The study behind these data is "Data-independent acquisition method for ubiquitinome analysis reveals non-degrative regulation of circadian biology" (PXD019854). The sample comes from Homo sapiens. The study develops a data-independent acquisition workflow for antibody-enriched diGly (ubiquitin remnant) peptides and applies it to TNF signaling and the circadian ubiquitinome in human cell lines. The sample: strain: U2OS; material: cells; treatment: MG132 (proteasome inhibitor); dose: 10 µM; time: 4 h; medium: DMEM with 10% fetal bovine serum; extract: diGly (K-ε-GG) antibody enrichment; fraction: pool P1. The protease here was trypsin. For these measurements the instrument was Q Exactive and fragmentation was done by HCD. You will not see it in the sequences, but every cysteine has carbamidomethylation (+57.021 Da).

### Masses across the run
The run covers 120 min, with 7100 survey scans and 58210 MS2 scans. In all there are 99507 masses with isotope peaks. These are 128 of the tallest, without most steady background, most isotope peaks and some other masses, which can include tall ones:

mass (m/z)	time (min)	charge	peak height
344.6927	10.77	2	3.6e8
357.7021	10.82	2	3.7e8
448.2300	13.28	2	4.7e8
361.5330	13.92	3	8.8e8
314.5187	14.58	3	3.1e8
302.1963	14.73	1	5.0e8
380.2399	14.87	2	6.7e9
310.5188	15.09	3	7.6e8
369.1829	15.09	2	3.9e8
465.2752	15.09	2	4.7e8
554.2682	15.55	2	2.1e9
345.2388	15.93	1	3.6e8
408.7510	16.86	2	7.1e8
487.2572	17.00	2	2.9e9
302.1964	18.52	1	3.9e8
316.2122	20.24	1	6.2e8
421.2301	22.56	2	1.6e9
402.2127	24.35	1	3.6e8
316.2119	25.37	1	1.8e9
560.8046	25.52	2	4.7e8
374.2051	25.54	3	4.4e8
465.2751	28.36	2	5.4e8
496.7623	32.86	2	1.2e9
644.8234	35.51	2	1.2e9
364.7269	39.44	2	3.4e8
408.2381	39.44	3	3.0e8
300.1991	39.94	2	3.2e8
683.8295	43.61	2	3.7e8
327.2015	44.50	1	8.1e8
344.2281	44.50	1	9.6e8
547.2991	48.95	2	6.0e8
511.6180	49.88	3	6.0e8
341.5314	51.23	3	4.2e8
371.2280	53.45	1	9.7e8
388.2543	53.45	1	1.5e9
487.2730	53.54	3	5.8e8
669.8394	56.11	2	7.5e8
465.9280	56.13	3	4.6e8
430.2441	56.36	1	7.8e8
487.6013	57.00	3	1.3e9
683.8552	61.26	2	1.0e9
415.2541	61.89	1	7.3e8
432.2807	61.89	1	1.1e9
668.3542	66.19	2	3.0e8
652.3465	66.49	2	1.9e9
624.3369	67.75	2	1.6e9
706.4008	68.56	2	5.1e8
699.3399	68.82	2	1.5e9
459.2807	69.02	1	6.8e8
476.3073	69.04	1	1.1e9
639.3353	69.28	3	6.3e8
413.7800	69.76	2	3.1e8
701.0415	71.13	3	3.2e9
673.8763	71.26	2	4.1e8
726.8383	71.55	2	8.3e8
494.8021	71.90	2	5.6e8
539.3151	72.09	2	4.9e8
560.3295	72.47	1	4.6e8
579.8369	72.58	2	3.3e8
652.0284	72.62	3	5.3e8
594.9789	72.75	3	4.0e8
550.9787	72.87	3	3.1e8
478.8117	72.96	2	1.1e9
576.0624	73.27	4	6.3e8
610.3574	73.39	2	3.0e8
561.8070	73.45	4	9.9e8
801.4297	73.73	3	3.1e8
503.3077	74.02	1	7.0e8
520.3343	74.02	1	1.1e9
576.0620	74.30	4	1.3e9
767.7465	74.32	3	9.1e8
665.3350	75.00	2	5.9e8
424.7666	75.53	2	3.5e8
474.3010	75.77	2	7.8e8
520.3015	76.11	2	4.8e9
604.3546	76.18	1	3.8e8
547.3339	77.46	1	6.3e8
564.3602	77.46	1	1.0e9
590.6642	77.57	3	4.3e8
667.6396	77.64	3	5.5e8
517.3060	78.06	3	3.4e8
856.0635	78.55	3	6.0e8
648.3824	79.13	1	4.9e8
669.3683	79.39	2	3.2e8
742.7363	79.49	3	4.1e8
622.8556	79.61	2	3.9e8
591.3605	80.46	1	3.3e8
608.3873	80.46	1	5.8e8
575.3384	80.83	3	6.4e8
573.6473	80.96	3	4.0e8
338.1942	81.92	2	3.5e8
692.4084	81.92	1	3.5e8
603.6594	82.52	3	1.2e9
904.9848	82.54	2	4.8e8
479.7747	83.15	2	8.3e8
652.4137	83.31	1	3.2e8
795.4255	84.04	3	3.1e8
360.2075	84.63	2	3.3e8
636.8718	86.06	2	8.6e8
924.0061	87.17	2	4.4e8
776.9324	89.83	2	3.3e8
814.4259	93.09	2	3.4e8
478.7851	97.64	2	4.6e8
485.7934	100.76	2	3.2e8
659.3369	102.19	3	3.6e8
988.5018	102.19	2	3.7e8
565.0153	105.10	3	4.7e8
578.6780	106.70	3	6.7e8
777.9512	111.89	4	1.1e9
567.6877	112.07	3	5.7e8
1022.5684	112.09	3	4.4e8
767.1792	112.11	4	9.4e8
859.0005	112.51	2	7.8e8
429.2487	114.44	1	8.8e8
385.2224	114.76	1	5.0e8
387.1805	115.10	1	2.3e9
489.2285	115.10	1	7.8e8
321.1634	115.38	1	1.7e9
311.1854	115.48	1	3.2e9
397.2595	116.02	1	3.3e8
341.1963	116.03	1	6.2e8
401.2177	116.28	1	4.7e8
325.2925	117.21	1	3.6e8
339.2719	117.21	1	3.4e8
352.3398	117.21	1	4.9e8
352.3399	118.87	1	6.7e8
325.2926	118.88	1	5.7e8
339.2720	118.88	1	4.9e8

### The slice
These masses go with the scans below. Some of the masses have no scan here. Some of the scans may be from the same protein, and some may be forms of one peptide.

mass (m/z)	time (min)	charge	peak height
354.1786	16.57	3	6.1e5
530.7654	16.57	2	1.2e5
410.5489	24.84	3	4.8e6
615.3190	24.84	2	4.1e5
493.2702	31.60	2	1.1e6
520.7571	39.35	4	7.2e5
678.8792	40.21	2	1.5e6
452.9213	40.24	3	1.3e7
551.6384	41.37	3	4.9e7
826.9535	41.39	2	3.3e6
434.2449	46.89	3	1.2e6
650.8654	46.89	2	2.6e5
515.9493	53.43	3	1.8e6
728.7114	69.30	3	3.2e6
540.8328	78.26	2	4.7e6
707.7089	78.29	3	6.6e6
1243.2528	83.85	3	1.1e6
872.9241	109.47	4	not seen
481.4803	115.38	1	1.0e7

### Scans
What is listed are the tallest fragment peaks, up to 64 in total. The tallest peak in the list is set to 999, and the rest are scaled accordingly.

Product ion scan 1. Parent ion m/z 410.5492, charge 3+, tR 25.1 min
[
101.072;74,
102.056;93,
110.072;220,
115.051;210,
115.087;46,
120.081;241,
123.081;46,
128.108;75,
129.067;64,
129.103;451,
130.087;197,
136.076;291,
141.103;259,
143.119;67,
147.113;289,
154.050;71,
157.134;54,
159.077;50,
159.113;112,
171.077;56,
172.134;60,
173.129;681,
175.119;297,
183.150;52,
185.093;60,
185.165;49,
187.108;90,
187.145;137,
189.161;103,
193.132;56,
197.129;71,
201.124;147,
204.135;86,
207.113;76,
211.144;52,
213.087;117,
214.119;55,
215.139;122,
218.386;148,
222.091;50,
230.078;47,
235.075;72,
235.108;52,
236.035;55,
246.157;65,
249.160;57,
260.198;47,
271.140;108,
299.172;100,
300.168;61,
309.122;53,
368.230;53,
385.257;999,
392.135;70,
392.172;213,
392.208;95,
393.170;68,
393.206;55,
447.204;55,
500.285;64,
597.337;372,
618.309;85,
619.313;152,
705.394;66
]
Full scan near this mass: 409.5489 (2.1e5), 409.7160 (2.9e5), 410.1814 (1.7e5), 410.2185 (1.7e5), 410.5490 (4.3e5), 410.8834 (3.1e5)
Fragment matches:
385.257  y3+
597.337  y5+
175.119  y1+
159.113  a2+
299.172  y5++
187.108  b2+
500.285  y4+
193.132  y3++
447.204  int. M[+15.9949]GK[+114.0429]
368.230  y3-NH3+
Best candidate: VSM[+15.9949]GK[+114.0429]PDPLR (firm)
From: Ribonuclease H2 subunit C (RNASEH2C, Q8TDP1)

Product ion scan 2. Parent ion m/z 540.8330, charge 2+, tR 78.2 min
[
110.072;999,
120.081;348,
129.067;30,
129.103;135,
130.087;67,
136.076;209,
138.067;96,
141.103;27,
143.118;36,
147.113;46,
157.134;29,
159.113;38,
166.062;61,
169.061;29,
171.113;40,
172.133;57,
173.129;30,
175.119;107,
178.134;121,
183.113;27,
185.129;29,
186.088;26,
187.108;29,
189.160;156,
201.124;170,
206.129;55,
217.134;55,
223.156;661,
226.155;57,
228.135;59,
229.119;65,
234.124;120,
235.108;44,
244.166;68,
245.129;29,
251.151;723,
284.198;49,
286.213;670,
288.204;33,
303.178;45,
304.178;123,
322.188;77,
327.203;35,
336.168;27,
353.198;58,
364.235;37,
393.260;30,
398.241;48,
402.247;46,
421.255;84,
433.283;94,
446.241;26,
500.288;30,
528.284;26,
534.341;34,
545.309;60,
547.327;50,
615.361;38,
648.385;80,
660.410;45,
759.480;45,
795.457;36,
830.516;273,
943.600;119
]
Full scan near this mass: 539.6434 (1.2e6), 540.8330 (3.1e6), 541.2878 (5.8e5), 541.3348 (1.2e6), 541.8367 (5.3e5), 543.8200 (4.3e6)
Fragment matches:
110.072  immonium H
251.151  b2+
223.156  a2+
830.516  y6+
129.103  y1-H2O+
304.178  b3-H2O+
943.600  y7+
322.188  b3+
130.087  y1-NH3+
147.113  y1+
759.480  y5+
500.288  int. EK[+114.0429]K
185.129  int. LA
157.134  int. LA-CO
Best candidate: HLAIEK[+114.0429]KK (speculative) / HLAIEKK[+114.0429]K (speculative)
Localization is not certain.
From: Guanylate cyclase soluble subunit beta-2 (GUCY1B2, O75343), if the peptide is right

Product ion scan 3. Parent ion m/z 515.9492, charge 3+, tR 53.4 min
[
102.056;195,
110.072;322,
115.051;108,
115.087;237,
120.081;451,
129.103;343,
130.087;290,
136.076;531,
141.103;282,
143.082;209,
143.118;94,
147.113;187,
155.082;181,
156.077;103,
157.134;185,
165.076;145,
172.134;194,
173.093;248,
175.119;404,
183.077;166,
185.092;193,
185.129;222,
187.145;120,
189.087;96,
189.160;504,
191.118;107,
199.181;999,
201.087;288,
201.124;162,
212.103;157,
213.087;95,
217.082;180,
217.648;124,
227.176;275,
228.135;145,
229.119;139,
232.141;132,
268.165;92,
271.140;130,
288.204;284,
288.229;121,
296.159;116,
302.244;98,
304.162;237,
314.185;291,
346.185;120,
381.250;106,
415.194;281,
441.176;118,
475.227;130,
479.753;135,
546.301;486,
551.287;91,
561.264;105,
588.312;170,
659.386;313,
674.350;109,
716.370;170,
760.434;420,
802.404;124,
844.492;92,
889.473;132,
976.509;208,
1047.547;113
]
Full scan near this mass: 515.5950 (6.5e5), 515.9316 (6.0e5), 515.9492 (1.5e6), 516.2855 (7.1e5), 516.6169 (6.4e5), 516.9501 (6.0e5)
Fragment matches:
546.301  y3+
760.434  y5+
175.119  y1+
659.386  y4+
201.087  b2+
173.093  a2+
304.162  y2+
976.509  y7+
102.056  a1+
183.077  b2-H2O+
479.753  y7-H2O++
889.473  y6+
296.159  b3-H2O+
1047.547  y8+
551.287  y9-NH3++
Best candidate: EALIAASETLK[+114.0429]ER with an M+1 precursor (firm)
From: Structural maintenance of chromosomes protein 4 (SMC4, Q9NTJ3)

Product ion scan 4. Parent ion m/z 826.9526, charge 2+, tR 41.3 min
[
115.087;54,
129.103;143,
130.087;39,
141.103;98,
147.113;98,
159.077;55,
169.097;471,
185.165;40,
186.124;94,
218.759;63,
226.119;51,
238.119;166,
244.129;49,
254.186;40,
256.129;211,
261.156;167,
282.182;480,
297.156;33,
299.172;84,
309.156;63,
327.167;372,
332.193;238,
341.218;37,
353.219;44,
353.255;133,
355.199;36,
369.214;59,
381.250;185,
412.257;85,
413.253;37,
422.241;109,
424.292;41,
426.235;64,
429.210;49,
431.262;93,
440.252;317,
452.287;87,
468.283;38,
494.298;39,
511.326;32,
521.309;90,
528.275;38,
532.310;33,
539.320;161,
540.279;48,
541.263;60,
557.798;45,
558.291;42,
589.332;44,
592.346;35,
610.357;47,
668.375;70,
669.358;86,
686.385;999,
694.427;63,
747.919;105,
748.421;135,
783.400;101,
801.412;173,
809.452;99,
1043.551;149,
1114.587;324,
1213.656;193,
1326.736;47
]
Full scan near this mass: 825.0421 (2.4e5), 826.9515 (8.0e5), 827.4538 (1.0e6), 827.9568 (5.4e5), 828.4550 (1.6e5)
Fragment matches:
686.385  y7+
282.182  int. PAL
169.097  int. PA
327.167  b4+
1114.587  y10+
440.252  b5+
332.193  y3+
256.129  b3+
1213.656  y11+
381.250  int. PALV
801.412  y8+
261.156  y2+
238.119  b3-H2O+
539.320  b6+
1043.551  y9+
129.103  y1-H2O+
748.421  y14++ 13C
422.241  b5-H2O+
747.919  y14++
783.400  y8-H2O+
141.103  int. PA-CO
147.113  y1+
431.262  y4+
521.309  b6-H2O+
452.287  int. PALVA
669.358  y7-NH3+
412.257  a5+
299.172  a4+
668.375  y7-H2O+
426.235  int. PGTVA
694.427  int. PALVAK[+114.0429]
309.156  b4-H2O+
369.214  int. SPAL
159.077  b2+
244.129  y2-NH3+
429.210  int. AK[+114.0429]D
540.279  int. PGTVAN
610.357  b7+
1326.736  y12+
557.798  y10++
589.332  y6+
130.087  y1-NH3+
528.275  int. VAK[+114.0429]D
413.253  y4-H2O+
355.199  int. PGTV
592.346  b7-H2O+
532.310  y5+
511.326  a6+
Best candidate: ASPALVAK[+114.0429]DPGTVANK (firm)
From: Signal transducing adapter molecule 1 (STAM, Q92783)

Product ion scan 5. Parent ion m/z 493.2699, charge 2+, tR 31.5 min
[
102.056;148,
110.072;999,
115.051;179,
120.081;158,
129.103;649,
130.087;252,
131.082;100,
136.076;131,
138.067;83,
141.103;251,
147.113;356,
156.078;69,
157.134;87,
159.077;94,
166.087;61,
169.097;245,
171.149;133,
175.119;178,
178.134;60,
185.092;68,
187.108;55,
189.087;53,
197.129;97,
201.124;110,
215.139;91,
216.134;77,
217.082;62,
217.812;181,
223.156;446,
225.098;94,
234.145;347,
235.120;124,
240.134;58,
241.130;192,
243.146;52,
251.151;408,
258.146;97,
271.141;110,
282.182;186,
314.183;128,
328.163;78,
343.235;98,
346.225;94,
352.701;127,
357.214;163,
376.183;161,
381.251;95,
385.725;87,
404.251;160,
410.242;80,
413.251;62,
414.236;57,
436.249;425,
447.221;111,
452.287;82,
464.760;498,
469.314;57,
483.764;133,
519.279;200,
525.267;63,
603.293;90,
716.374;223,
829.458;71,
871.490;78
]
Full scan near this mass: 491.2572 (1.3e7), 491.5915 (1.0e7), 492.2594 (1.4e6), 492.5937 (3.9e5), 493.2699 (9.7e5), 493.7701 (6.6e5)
Fragment matches:
376.183  y2+
447.221  y3+
131.082  a2+
159.077  b2+
414.236  y7++
Best candidate: ASPALVAK[+114.0429]D (speculative) / HINTWVSK with an M+1 precursor (speculative)
The evidence is split between these peptides.
From: Signal transducing adapter molecule 1 (STAM, Q92783), if the peptide is right

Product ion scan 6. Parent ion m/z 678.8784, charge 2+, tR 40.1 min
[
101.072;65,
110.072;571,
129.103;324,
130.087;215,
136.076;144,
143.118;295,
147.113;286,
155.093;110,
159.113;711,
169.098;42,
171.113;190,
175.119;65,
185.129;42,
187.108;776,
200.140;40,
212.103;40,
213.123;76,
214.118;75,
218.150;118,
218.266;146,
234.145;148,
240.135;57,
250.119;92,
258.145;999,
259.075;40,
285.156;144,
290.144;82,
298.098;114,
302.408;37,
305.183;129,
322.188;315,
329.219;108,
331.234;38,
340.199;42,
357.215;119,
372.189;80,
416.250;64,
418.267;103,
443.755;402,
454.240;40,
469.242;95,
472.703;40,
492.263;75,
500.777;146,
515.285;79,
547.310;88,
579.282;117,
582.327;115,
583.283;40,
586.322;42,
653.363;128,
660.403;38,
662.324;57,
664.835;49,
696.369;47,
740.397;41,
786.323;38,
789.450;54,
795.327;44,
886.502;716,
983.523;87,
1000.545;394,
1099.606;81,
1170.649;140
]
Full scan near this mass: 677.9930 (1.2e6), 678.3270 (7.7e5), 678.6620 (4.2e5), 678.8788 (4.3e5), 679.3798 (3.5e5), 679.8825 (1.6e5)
Fragment matches:
258.145  b3+
187.108  b2+
886.502  y7+
159.113  a2+
443.755  y7++
1000.545  y8+
129.103  y1-H2O+
143.118  int. VA-CO
147.113  y1+
130.087  y1-NH3+
171.113  int. VA
234.145  y2+
500.777  y8++
285.156  int. AVN
1170.649  y10+
305.183  y3+
653.363  int. PK[+114.0429]EIA
357.215  b4+
582.327  int. PK[+114.0429]EI
329.219  a4+
418.267  y4+
469.242  int. PK[+114.0429]E
547.310  y5+
983.523  y8-NH3+
1099.606  y9+
372.189  int. K[+114.0429]E
214.118  int. VN
492.263  y8-NH3++
240.135  b3-H2O+
789.450  y6+
185.129  int. IA
169.098  b2-H2O+
340.199  int. PK[+114.0429]
740.397  int. PK[+114.0429]EIAS
212.103  int. NP
583.283  int. NPK[+114.0429]E
454.240  int. NPK[+114.0429]
Best candidate: SVAVNPK[+114.0429]EIASK (firm)
From: Structural maintenance of chromosomes protein 4 (SMC4, Q9NTJ3)

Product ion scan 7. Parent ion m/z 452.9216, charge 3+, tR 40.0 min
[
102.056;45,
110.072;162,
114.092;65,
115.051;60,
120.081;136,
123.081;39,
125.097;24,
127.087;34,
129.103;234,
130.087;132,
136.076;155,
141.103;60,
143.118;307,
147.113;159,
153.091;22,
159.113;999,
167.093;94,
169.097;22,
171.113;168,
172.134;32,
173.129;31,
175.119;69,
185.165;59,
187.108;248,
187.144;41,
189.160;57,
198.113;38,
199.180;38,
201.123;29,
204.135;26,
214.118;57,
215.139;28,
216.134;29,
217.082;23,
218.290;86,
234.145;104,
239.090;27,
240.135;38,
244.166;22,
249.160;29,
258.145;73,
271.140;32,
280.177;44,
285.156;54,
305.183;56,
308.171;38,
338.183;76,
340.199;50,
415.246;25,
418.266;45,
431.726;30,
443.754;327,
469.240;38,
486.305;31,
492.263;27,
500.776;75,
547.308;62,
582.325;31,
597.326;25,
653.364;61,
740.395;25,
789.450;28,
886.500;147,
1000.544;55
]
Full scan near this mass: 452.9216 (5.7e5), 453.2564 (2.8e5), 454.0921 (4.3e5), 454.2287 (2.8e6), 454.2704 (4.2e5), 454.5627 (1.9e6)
The same neutral mass as scan 6, in a different charge state and at about the same time. Shared peaks include scan 6's y3+, y4+, y5+, y6+, y7+, y7++, y8+ and y8++.
Fragment matches:
159.113  a2+
443.754  y7++
143.118  int. VA-CO
187.108  b2+
129.103  y1-H2O+
171.113  int. VA
147.113  y1+
886.500  y7+
130.087  y1-NH3+
234.145  y2+
500.776  y8++
258.145  b3+
547.308  y5+
653.364  int. PK[+114.0429]EIA
214.118  int. VN
305.183  y3+
1000.544  y8+
285.156  int. AVN
340.199  int. PK[+114.0429]
102.056  immonium E
418.266  y4+
469.240  int. PK[+114.0429]E
240.135  b3-H2O+
582.325  int. PK[+114.0429]EI
201.123  y4-NH3++
216.134  y2-H2O+
789.450  y6+
492.263  y8-NH3++
740.395  int. PK[+114.0429]EIAS
169.097  b2-H2O+
Best candidate: SVAVNPK[+114.0429]EIASK (firm)
From: Structural maintenance of chromosomes protein 4 (SMC4, Q9NTJ3)

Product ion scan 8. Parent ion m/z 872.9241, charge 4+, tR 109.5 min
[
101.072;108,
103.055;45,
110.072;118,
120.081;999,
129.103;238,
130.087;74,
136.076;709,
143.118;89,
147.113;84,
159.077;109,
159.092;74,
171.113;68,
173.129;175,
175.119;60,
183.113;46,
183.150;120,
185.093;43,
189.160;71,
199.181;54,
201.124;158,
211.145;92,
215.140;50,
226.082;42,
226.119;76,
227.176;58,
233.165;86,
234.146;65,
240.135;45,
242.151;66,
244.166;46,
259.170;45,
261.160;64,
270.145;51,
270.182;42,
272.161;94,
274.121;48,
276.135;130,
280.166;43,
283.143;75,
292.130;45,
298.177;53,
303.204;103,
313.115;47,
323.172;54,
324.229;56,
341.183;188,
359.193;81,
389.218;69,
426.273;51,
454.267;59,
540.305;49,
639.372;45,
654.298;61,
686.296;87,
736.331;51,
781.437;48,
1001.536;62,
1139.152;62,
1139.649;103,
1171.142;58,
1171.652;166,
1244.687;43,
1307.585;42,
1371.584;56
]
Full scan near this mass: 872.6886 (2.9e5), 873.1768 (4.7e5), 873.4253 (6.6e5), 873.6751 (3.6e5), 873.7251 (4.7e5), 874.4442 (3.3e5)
Fragment matches:
120.081  immonium F
136.076  immonium Y
129.103  a2+
341.183  b4+
173.129  int. SL-CO
201.124  int. SL
276.135  int. QF
110.072  immonium H
101.072  immonium Q
143.118  int. VA-CO
686.296  y11++
233.165  int. FL-CO
147.113  y1+
226.119  int. PQ
130.087  y1-NH3+
389.218  int. GAFL
171.113  int. VA
261.160  int. FL
654.298  y11-CH4SO++
454.267  b5+
227.176  int. LL
1371.584  y11+
323.172  b4-H2O+
199.181  int. LL-CO
298.177  int. PSL
426.273  a5+
540.305  int. PSLLE
274.121  int. GFS-H2O
183.113  int. SL-H2O
292.130  int. GFS
639.372  int. PSLLEV
185.093  int. PS
280.166  int. PSL-H2O
270.182  int. LVG
1307.585  y11-CH4SO+
Best candidate: GVPSLLEVAGFSYFYGAFLVGPQFSM[+15.9949]NHYM[+15.9949]K (tentative)
From: Lysophospholipid acyltransferase 5 (LPCAT3, Q6P1A2), if the peptide is right

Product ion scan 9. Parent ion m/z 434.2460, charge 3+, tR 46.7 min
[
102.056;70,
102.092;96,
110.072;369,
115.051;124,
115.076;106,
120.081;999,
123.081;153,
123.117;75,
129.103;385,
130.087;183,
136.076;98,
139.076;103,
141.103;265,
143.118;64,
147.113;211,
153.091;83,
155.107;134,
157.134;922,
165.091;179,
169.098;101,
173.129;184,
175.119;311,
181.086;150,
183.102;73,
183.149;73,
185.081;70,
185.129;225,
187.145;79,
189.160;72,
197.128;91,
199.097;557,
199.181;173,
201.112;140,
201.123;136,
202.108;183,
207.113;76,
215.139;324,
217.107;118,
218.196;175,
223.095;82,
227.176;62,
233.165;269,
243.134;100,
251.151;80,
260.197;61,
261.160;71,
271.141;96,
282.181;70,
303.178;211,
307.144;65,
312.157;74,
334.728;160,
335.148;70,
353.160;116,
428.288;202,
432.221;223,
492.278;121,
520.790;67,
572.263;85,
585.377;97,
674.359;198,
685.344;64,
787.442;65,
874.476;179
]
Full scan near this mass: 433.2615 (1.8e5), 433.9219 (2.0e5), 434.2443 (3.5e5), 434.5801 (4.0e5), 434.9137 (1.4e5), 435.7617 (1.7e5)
Fragment matches:
157.134  a2+
175.119  y1+
185.129  b2+
432.221  y3+
303.178  y2+
674.359  y4+
874.476  y6+
102.056  immonium E
787.442  y5+
Best candidate: AIELSLK[+114.0429]EQR (firm)
From: Signal transducing adapter molecule 1 (STAM, Q92783)

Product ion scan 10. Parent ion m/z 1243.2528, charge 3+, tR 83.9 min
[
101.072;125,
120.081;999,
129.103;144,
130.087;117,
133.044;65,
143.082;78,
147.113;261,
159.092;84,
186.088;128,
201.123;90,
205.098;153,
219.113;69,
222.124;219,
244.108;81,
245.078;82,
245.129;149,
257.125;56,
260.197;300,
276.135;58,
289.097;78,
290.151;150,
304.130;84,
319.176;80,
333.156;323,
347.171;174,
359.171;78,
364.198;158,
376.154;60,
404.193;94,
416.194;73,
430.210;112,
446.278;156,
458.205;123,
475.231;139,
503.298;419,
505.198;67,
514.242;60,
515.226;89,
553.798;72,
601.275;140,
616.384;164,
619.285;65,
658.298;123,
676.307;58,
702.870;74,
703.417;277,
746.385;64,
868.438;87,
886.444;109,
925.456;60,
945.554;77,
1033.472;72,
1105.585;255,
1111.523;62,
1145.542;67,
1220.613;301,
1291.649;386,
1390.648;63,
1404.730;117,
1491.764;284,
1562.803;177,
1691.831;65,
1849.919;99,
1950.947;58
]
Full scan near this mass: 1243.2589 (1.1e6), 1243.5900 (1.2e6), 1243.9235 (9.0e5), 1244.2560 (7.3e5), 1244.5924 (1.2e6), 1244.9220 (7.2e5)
Fragment matches:
120.081  immonium F
503.298  y4+
1291.649  y10+
333.156  int. FGQ
1220.613  y9+
260.197  y2+
1491.764  y12+
703.417  y6+
147.113  y1+
1105.585  y8+
1562.803  y13+
347.171  b4+
616.384  y5+
446.278  y3+
205.098  int. FG
290.151  b3+
129.103  y1-H2O+
601.275  b7-H2O+
475.231  b5+
186.088  int. GQ
101.072  immonium Q
458.205  b5-NH3+
658.298  b8-H2O+
1404.730  y11+
130.087  y1-NH3+
886.444  b10+
1849.919  y16+
404.193  int. AFGQ
201.123  int. SL
515.226  b6-NH3+
868.438  b10-H2O+
159.092  immonium W
245.078  int. DE
244.108  int. GW
319.176  a4+
289.097  int. QC
143.082  b2+
945.554  y7+
702.870  y11++
1033.472  b11+
219.113  int. AF
505.198  int. M[+15.9949]LDE
133.044  immonium C(cam)
619.285  b7+
1691.831  y14+
746.385  y12++
1111.523  y19-NH3++
376.154  int. M[+15.9949]LD
514.242  b6-H2O+
925.456  y16++
1950.947  y17+
676.307  b8+
276.135  int. AFG
Best candidate: AAFGQGSGPIM[+15.9949]LDEVQCTGTEASLADCK[+114.0429]SLGWLK (firm)
From: Galectin-3-binding protein (LGALS3BP, Q08380)

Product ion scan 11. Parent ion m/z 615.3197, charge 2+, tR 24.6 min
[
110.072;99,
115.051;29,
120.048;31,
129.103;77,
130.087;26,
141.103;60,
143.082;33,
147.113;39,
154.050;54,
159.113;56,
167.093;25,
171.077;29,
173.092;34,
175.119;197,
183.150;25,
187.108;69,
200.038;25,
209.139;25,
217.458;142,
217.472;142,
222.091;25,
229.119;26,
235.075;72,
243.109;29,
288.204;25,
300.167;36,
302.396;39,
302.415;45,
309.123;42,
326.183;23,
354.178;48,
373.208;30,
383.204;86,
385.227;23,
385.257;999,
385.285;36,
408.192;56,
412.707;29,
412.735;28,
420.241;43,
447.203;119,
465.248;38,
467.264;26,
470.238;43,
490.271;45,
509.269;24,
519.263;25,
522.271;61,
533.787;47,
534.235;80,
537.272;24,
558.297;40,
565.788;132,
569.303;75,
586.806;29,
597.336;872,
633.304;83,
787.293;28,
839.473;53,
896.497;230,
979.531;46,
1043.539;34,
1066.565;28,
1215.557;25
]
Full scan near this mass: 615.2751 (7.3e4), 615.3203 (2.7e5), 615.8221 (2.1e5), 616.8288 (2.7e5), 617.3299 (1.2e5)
Same neutral mass as scan 1, at another charge and at about the same time. The peaks in common include scan 1's b2+, y1+, y3+ and y5+.
Fragment matches:
385.257  y3+
597.336  y5+
896.497  y7+
175.119  y1+
565.788  y9++
447.203  int. M[+15.9949]GK[+114.0429]
633.304  b5+
534.235  int. SM[+15.9949]GK[+114.0429]
569.303  b5-CH4SO+
235.075  int. SM[+15.9949]
187.108  b2+
522.271  y8++
159.113  a2+
839.473  y6+
533.787  y9-CH4SO++
979.531  y8-CH4SO+
490.271  y8-CH4SO++
420.241  y6++
300.167  int. GK[+114.0429]
1043.539  y8+
1066.565  y9-CH4SO+
519.263  b9-H2O++
288.204  y2+
Best candidate: VSM[+15.9949]GK[+114.0429]PDPLR (firm)
From: Ribonuclease H2 subunit C (RNASEH2C, Q8TDP1)

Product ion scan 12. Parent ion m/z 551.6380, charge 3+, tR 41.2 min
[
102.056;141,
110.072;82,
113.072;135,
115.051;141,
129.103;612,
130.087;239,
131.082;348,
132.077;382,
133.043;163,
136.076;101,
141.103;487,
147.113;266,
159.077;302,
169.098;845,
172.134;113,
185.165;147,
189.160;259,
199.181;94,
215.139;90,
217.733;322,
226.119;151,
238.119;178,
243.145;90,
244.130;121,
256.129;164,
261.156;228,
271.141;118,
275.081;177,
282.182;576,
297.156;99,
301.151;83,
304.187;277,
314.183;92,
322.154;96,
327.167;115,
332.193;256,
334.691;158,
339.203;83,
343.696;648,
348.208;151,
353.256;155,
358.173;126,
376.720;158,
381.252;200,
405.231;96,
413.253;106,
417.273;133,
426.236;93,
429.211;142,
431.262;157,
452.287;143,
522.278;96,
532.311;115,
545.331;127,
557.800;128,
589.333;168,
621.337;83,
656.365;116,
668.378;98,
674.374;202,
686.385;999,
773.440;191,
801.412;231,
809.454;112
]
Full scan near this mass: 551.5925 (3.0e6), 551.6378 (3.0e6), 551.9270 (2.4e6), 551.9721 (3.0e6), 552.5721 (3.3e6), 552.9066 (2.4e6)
Same neutral mass as scan 4, in a different charge state and at about the same time. The peaks in common include scan 4's y2+, y3+, y4+, y5+, y6+, y7+, y8+ and y10++.
Fragment matches:
686.385  y7+
343.696  y7++
129.103  y1-H2O+
282.182  int. PAL
131.082  y2++
159.077  b2+
147.113  y1+
332.193  y3+
130.087  y1-NH3+
801.412  y8+
261.156  y2+
381.252  int. PALV
238.119  b3-H2O+
589.333  y6+
256.129  b3+
334.691  y7-H2O++
431.262  y4+
452.287  int. PALVA
429.211  int. AK[+114.0429]D
557.800  y10++
244.130  y2-NH3+
532.311  y5+
327.167  b4+
413.253  y4-H2O+
668.378  y7-H2O+
522.278  y9++
426.236  int. PGTVA
314.183  y3-H2O+
243.145  y2-H2O+
Best candidate: ASPALVAK[+114.0429]DPGTVANK (firm)
From: Signal transducing adapter molecule 1 (STAM, Q92783)

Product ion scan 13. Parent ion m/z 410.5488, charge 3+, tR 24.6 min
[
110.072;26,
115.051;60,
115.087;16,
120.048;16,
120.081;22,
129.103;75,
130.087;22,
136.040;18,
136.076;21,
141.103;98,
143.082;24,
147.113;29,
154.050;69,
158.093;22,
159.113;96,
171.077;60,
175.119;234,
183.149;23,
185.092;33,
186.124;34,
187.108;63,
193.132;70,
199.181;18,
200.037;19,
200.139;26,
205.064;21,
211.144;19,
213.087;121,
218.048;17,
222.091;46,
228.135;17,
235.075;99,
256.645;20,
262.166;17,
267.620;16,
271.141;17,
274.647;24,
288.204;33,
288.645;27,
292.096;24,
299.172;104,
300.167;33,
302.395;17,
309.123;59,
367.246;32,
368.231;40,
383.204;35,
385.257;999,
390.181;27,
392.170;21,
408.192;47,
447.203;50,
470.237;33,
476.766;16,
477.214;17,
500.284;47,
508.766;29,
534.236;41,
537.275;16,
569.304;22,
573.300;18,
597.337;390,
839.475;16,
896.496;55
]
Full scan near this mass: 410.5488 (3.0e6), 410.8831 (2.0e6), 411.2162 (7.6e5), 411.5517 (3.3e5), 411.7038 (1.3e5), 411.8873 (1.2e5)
Same neutral mass as scan 11, in a different charge state and at about the same time. Recurring here: scan 11's b2+, y1+, y2+, y3+, y5+, y6+ and y7+.
Fragment matches:
385.257  y3+
597.337  y5+
175.119  y1+
213.087  int. PD
299.172  y5++
235.075  int. SM[+15.9949]
159.113  a2+
193.132  y3++
187.108  b2+
896.496  y7+
447.203  int. M[+15.9949]GK[+114.0429]
500.284  y4+
534.236  int. SM[+15.9949]GK[+114.0429]
368.231  y3-NH3+
288.204  y2+
185.092  int. PD-CO
300.167  int. GK[+114.0429]
367.246  y3-H2O+
292.096  int. SM[+15.9949]G
183.149  int. PL-CO
569.304  b5-CH4SO+
158.093  y1-NH3+
205.064  int. M[+15.9949]G
211.144  int. PL
839.475  y6+
Best candidate: VSM[+15.9949]GK[+114.0429]PDPLR (firm)
From: Ribonuclease H2 subunit C (RNASEH2C, Q8TDP1)

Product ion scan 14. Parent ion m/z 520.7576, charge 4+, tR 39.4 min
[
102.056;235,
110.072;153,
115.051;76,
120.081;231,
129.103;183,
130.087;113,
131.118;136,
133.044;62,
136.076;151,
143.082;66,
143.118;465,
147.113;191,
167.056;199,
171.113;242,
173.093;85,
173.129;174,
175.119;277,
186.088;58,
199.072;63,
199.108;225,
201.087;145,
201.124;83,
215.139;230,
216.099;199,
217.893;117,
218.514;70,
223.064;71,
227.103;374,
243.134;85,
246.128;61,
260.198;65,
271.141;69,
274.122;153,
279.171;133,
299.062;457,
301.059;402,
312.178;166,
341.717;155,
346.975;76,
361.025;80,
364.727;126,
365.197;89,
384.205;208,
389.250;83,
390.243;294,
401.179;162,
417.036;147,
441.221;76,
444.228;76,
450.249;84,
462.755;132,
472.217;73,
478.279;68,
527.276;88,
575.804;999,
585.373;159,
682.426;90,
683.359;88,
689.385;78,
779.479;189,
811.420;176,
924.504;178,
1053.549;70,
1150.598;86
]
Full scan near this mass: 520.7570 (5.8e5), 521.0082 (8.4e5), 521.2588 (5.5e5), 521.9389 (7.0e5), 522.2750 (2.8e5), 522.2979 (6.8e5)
Fragment matches:
575.804  y8++
175.119  y1+
102.056  immonium E
384.205  y8+++
216.099  b2+
924.504  y6+
811.420  y5+
312.178  y2+
401.179  b4+
110.072  immonium H
462.755  y6++
683.359  y4+
527.276  y7++
1150.598  y8+
441.221  y3+
472.217  b5+
1053.549  y7+
271.141  y5+++
199.072  b2-NH3+
Best candidate: NTNAAEESLPEIQK[+114.0429]EHR (firm)
From: Structural maintenance of chromosomes protein 4 (SMC4, Q9NTJ3)

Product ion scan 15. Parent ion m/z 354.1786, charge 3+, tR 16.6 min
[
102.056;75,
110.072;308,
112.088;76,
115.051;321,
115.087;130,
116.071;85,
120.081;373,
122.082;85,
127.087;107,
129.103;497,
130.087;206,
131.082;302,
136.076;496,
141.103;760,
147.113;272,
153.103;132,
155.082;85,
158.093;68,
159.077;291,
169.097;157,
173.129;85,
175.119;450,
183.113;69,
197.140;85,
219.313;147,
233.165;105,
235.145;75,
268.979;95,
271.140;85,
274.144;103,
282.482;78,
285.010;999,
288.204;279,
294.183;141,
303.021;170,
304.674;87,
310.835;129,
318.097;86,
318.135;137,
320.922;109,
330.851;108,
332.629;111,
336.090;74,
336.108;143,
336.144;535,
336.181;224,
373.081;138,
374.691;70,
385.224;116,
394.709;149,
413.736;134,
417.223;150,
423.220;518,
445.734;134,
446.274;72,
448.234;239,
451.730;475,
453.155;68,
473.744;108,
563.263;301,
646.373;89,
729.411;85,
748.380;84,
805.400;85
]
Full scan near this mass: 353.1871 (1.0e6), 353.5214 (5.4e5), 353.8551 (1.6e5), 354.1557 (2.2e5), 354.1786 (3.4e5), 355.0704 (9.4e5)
Fragment matches:
451.730  y6++
175.119  y1+
131.082  a2+
563.263  y4+
159.077  b2+
288.204  y2+
448.234  y3+
805.400  y5+
112.088  immonium R-NH3
158.093  y1-NH3+
Best candidate: TGPK[+114.0429]DCLR (firm)
From: Signal transducing adapter molecule 1 (STAM, Q92783)

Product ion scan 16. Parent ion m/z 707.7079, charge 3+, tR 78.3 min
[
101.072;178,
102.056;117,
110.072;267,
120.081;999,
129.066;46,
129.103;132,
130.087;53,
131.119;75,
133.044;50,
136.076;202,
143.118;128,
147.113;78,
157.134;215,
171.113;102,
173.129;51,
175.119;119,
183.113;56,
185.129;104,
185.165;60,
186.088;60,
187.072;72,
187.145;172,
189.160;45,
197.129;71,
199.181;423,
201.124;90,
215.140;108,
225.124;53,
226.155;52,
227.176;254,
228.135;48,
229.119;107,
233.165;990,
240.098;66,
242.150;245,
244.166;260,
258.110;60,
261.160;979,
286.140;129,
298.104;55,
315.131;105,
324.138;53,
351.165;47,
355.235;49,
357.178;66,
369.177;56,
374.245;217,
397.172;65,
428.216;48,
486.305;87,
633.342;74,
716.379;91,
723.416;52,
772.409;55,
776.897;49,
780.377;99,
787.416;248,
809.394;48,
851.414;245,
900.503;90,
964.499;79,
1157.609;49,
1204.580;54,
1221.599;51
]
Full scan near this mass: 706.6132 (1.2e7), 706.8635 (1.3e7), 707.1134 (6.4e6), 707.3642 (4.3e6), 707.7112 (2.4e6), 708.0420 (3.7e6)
Fragment matches:
120.081  immonium F
233.165  a2+
261.160  b2+
199.181  int. LI-CO
244.166  y2+
227.176  int. LI
787.416  y6-CH4SO+
851.414  y6+
242.150  int. LQ
374.245  b3+
157.134  int. IA-CO
101.072  immonium Q
129.103  y1-H2O+
286.140  int. GEV
102.056  immonium E
229.119  int. EV
315.131  int. QGE
185.129  int. IA
780.377  y5+
716.379  y5-CH4SO+
201.124  int. EV-CO
900.503  y7-CH4SO+
486.305  y3+
964.499  y7+
147.113  y1+
633.342  y4+
187.072  int. GE
357.178  int. VEQ
240.098  int. EQ-H2O
258.110  int. EQ
186.088  int. QG
1204.580  y9-NH3+
130.087  y1-NH3+
226.155  y2-H2O+
1221.599  y9+
1157.609  y9-CH4SO+
355.235  int. ILQ
809.394  y13-NH3++
428.216  int. LQGE
Best candidate: FLILQGEVEQIAM[+15.9949]M[+15.9949]K[+114.0429]PK (firm)
From: Structural maintenance of chromosomes protein 4 (SMC4, Q9NTJ3)

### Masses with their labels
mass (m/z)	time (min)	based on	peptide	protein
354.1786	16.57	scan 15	TGPK[+114.0429]DCLR	STAM
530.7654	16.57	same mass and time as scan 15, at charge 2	TGPK[+114.0429]DCLR	STAM
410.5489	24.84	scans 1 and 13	VSM[+15.9949]GK[+114.0429]PDPLR	RNASEH2C
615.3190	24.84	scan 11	VSM[+15.9949]GK[+114.0429]PDPLR	RNASEH2C
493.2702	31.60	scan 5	ASPALVAK[+114.0429]D (only a guess)	STAM, if the peptide is right
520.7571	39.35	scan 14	NTNAAEESLPEIQK[+114.0429]EHR	SMC4
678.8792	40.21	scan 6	SVAVNPK[+114.0429]EIASK	SMC4
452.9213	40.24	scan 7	SVAVNPK[+114.0429]EIASK	SMC4
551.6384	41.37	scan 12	ASPALVAK[+114.0429]DPGTVANK	STAM
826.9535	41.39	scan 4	ASPALVAK[+114.0429]DPGTVANK	STAM
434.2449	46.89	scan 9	AIELSLK[+114.0429]EQR	STAM
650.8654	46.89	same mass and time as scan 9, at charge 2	AIELSLK[+114.0429]EQR	STAM
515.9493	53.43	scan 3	EALIAASETLK[+114.0429]ER with an M+1 precursor	SMC4
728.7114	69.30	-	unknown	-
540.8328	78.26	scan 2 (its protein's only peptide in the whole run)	HLAIEK[+114.0429]KK (only a guess)	GUCY1B2, if the peptide is right (rests on one peptide)
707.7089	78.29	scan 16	FLILQGEVEQIAM[+15.9949]M[+15.9949]K[+114.0429]PK	SMC4
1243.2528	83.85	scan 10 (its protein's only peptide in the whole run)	AAFGQGSGPIM[+15.9949]LDEVQCTGTEASLADCK[+114.0429]SLGWLK	LGALS3BP (rests on one peptide)
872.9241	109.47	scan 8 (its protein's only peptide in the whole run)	GVPSLLEVAGFSYFYGAFLVGPQFSM[+15.9949]NHYM[+15.9949]K (uncertain)	LPCAT3, if the peptide is right (rests on one peptide)
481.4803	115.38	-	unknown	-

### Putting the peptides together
- Scans 3, 6, 7, 14 and 16: 4 peptides of Structural maintenance of chromosomes protein 4 (SMC4, Q9NTJ3). These scans cover residues 225-241, 525-537, 975-991 and 1274-1285 of its 1288 residues.
- Scans 4, 9, 12 and 15: 3 peptides of Signal transducing adapter molecule 1 (STAM, Q92783). These scans cover residues 41-48, 155-170 and 179-188 of its 540 residues. Scan 5 may belong here too.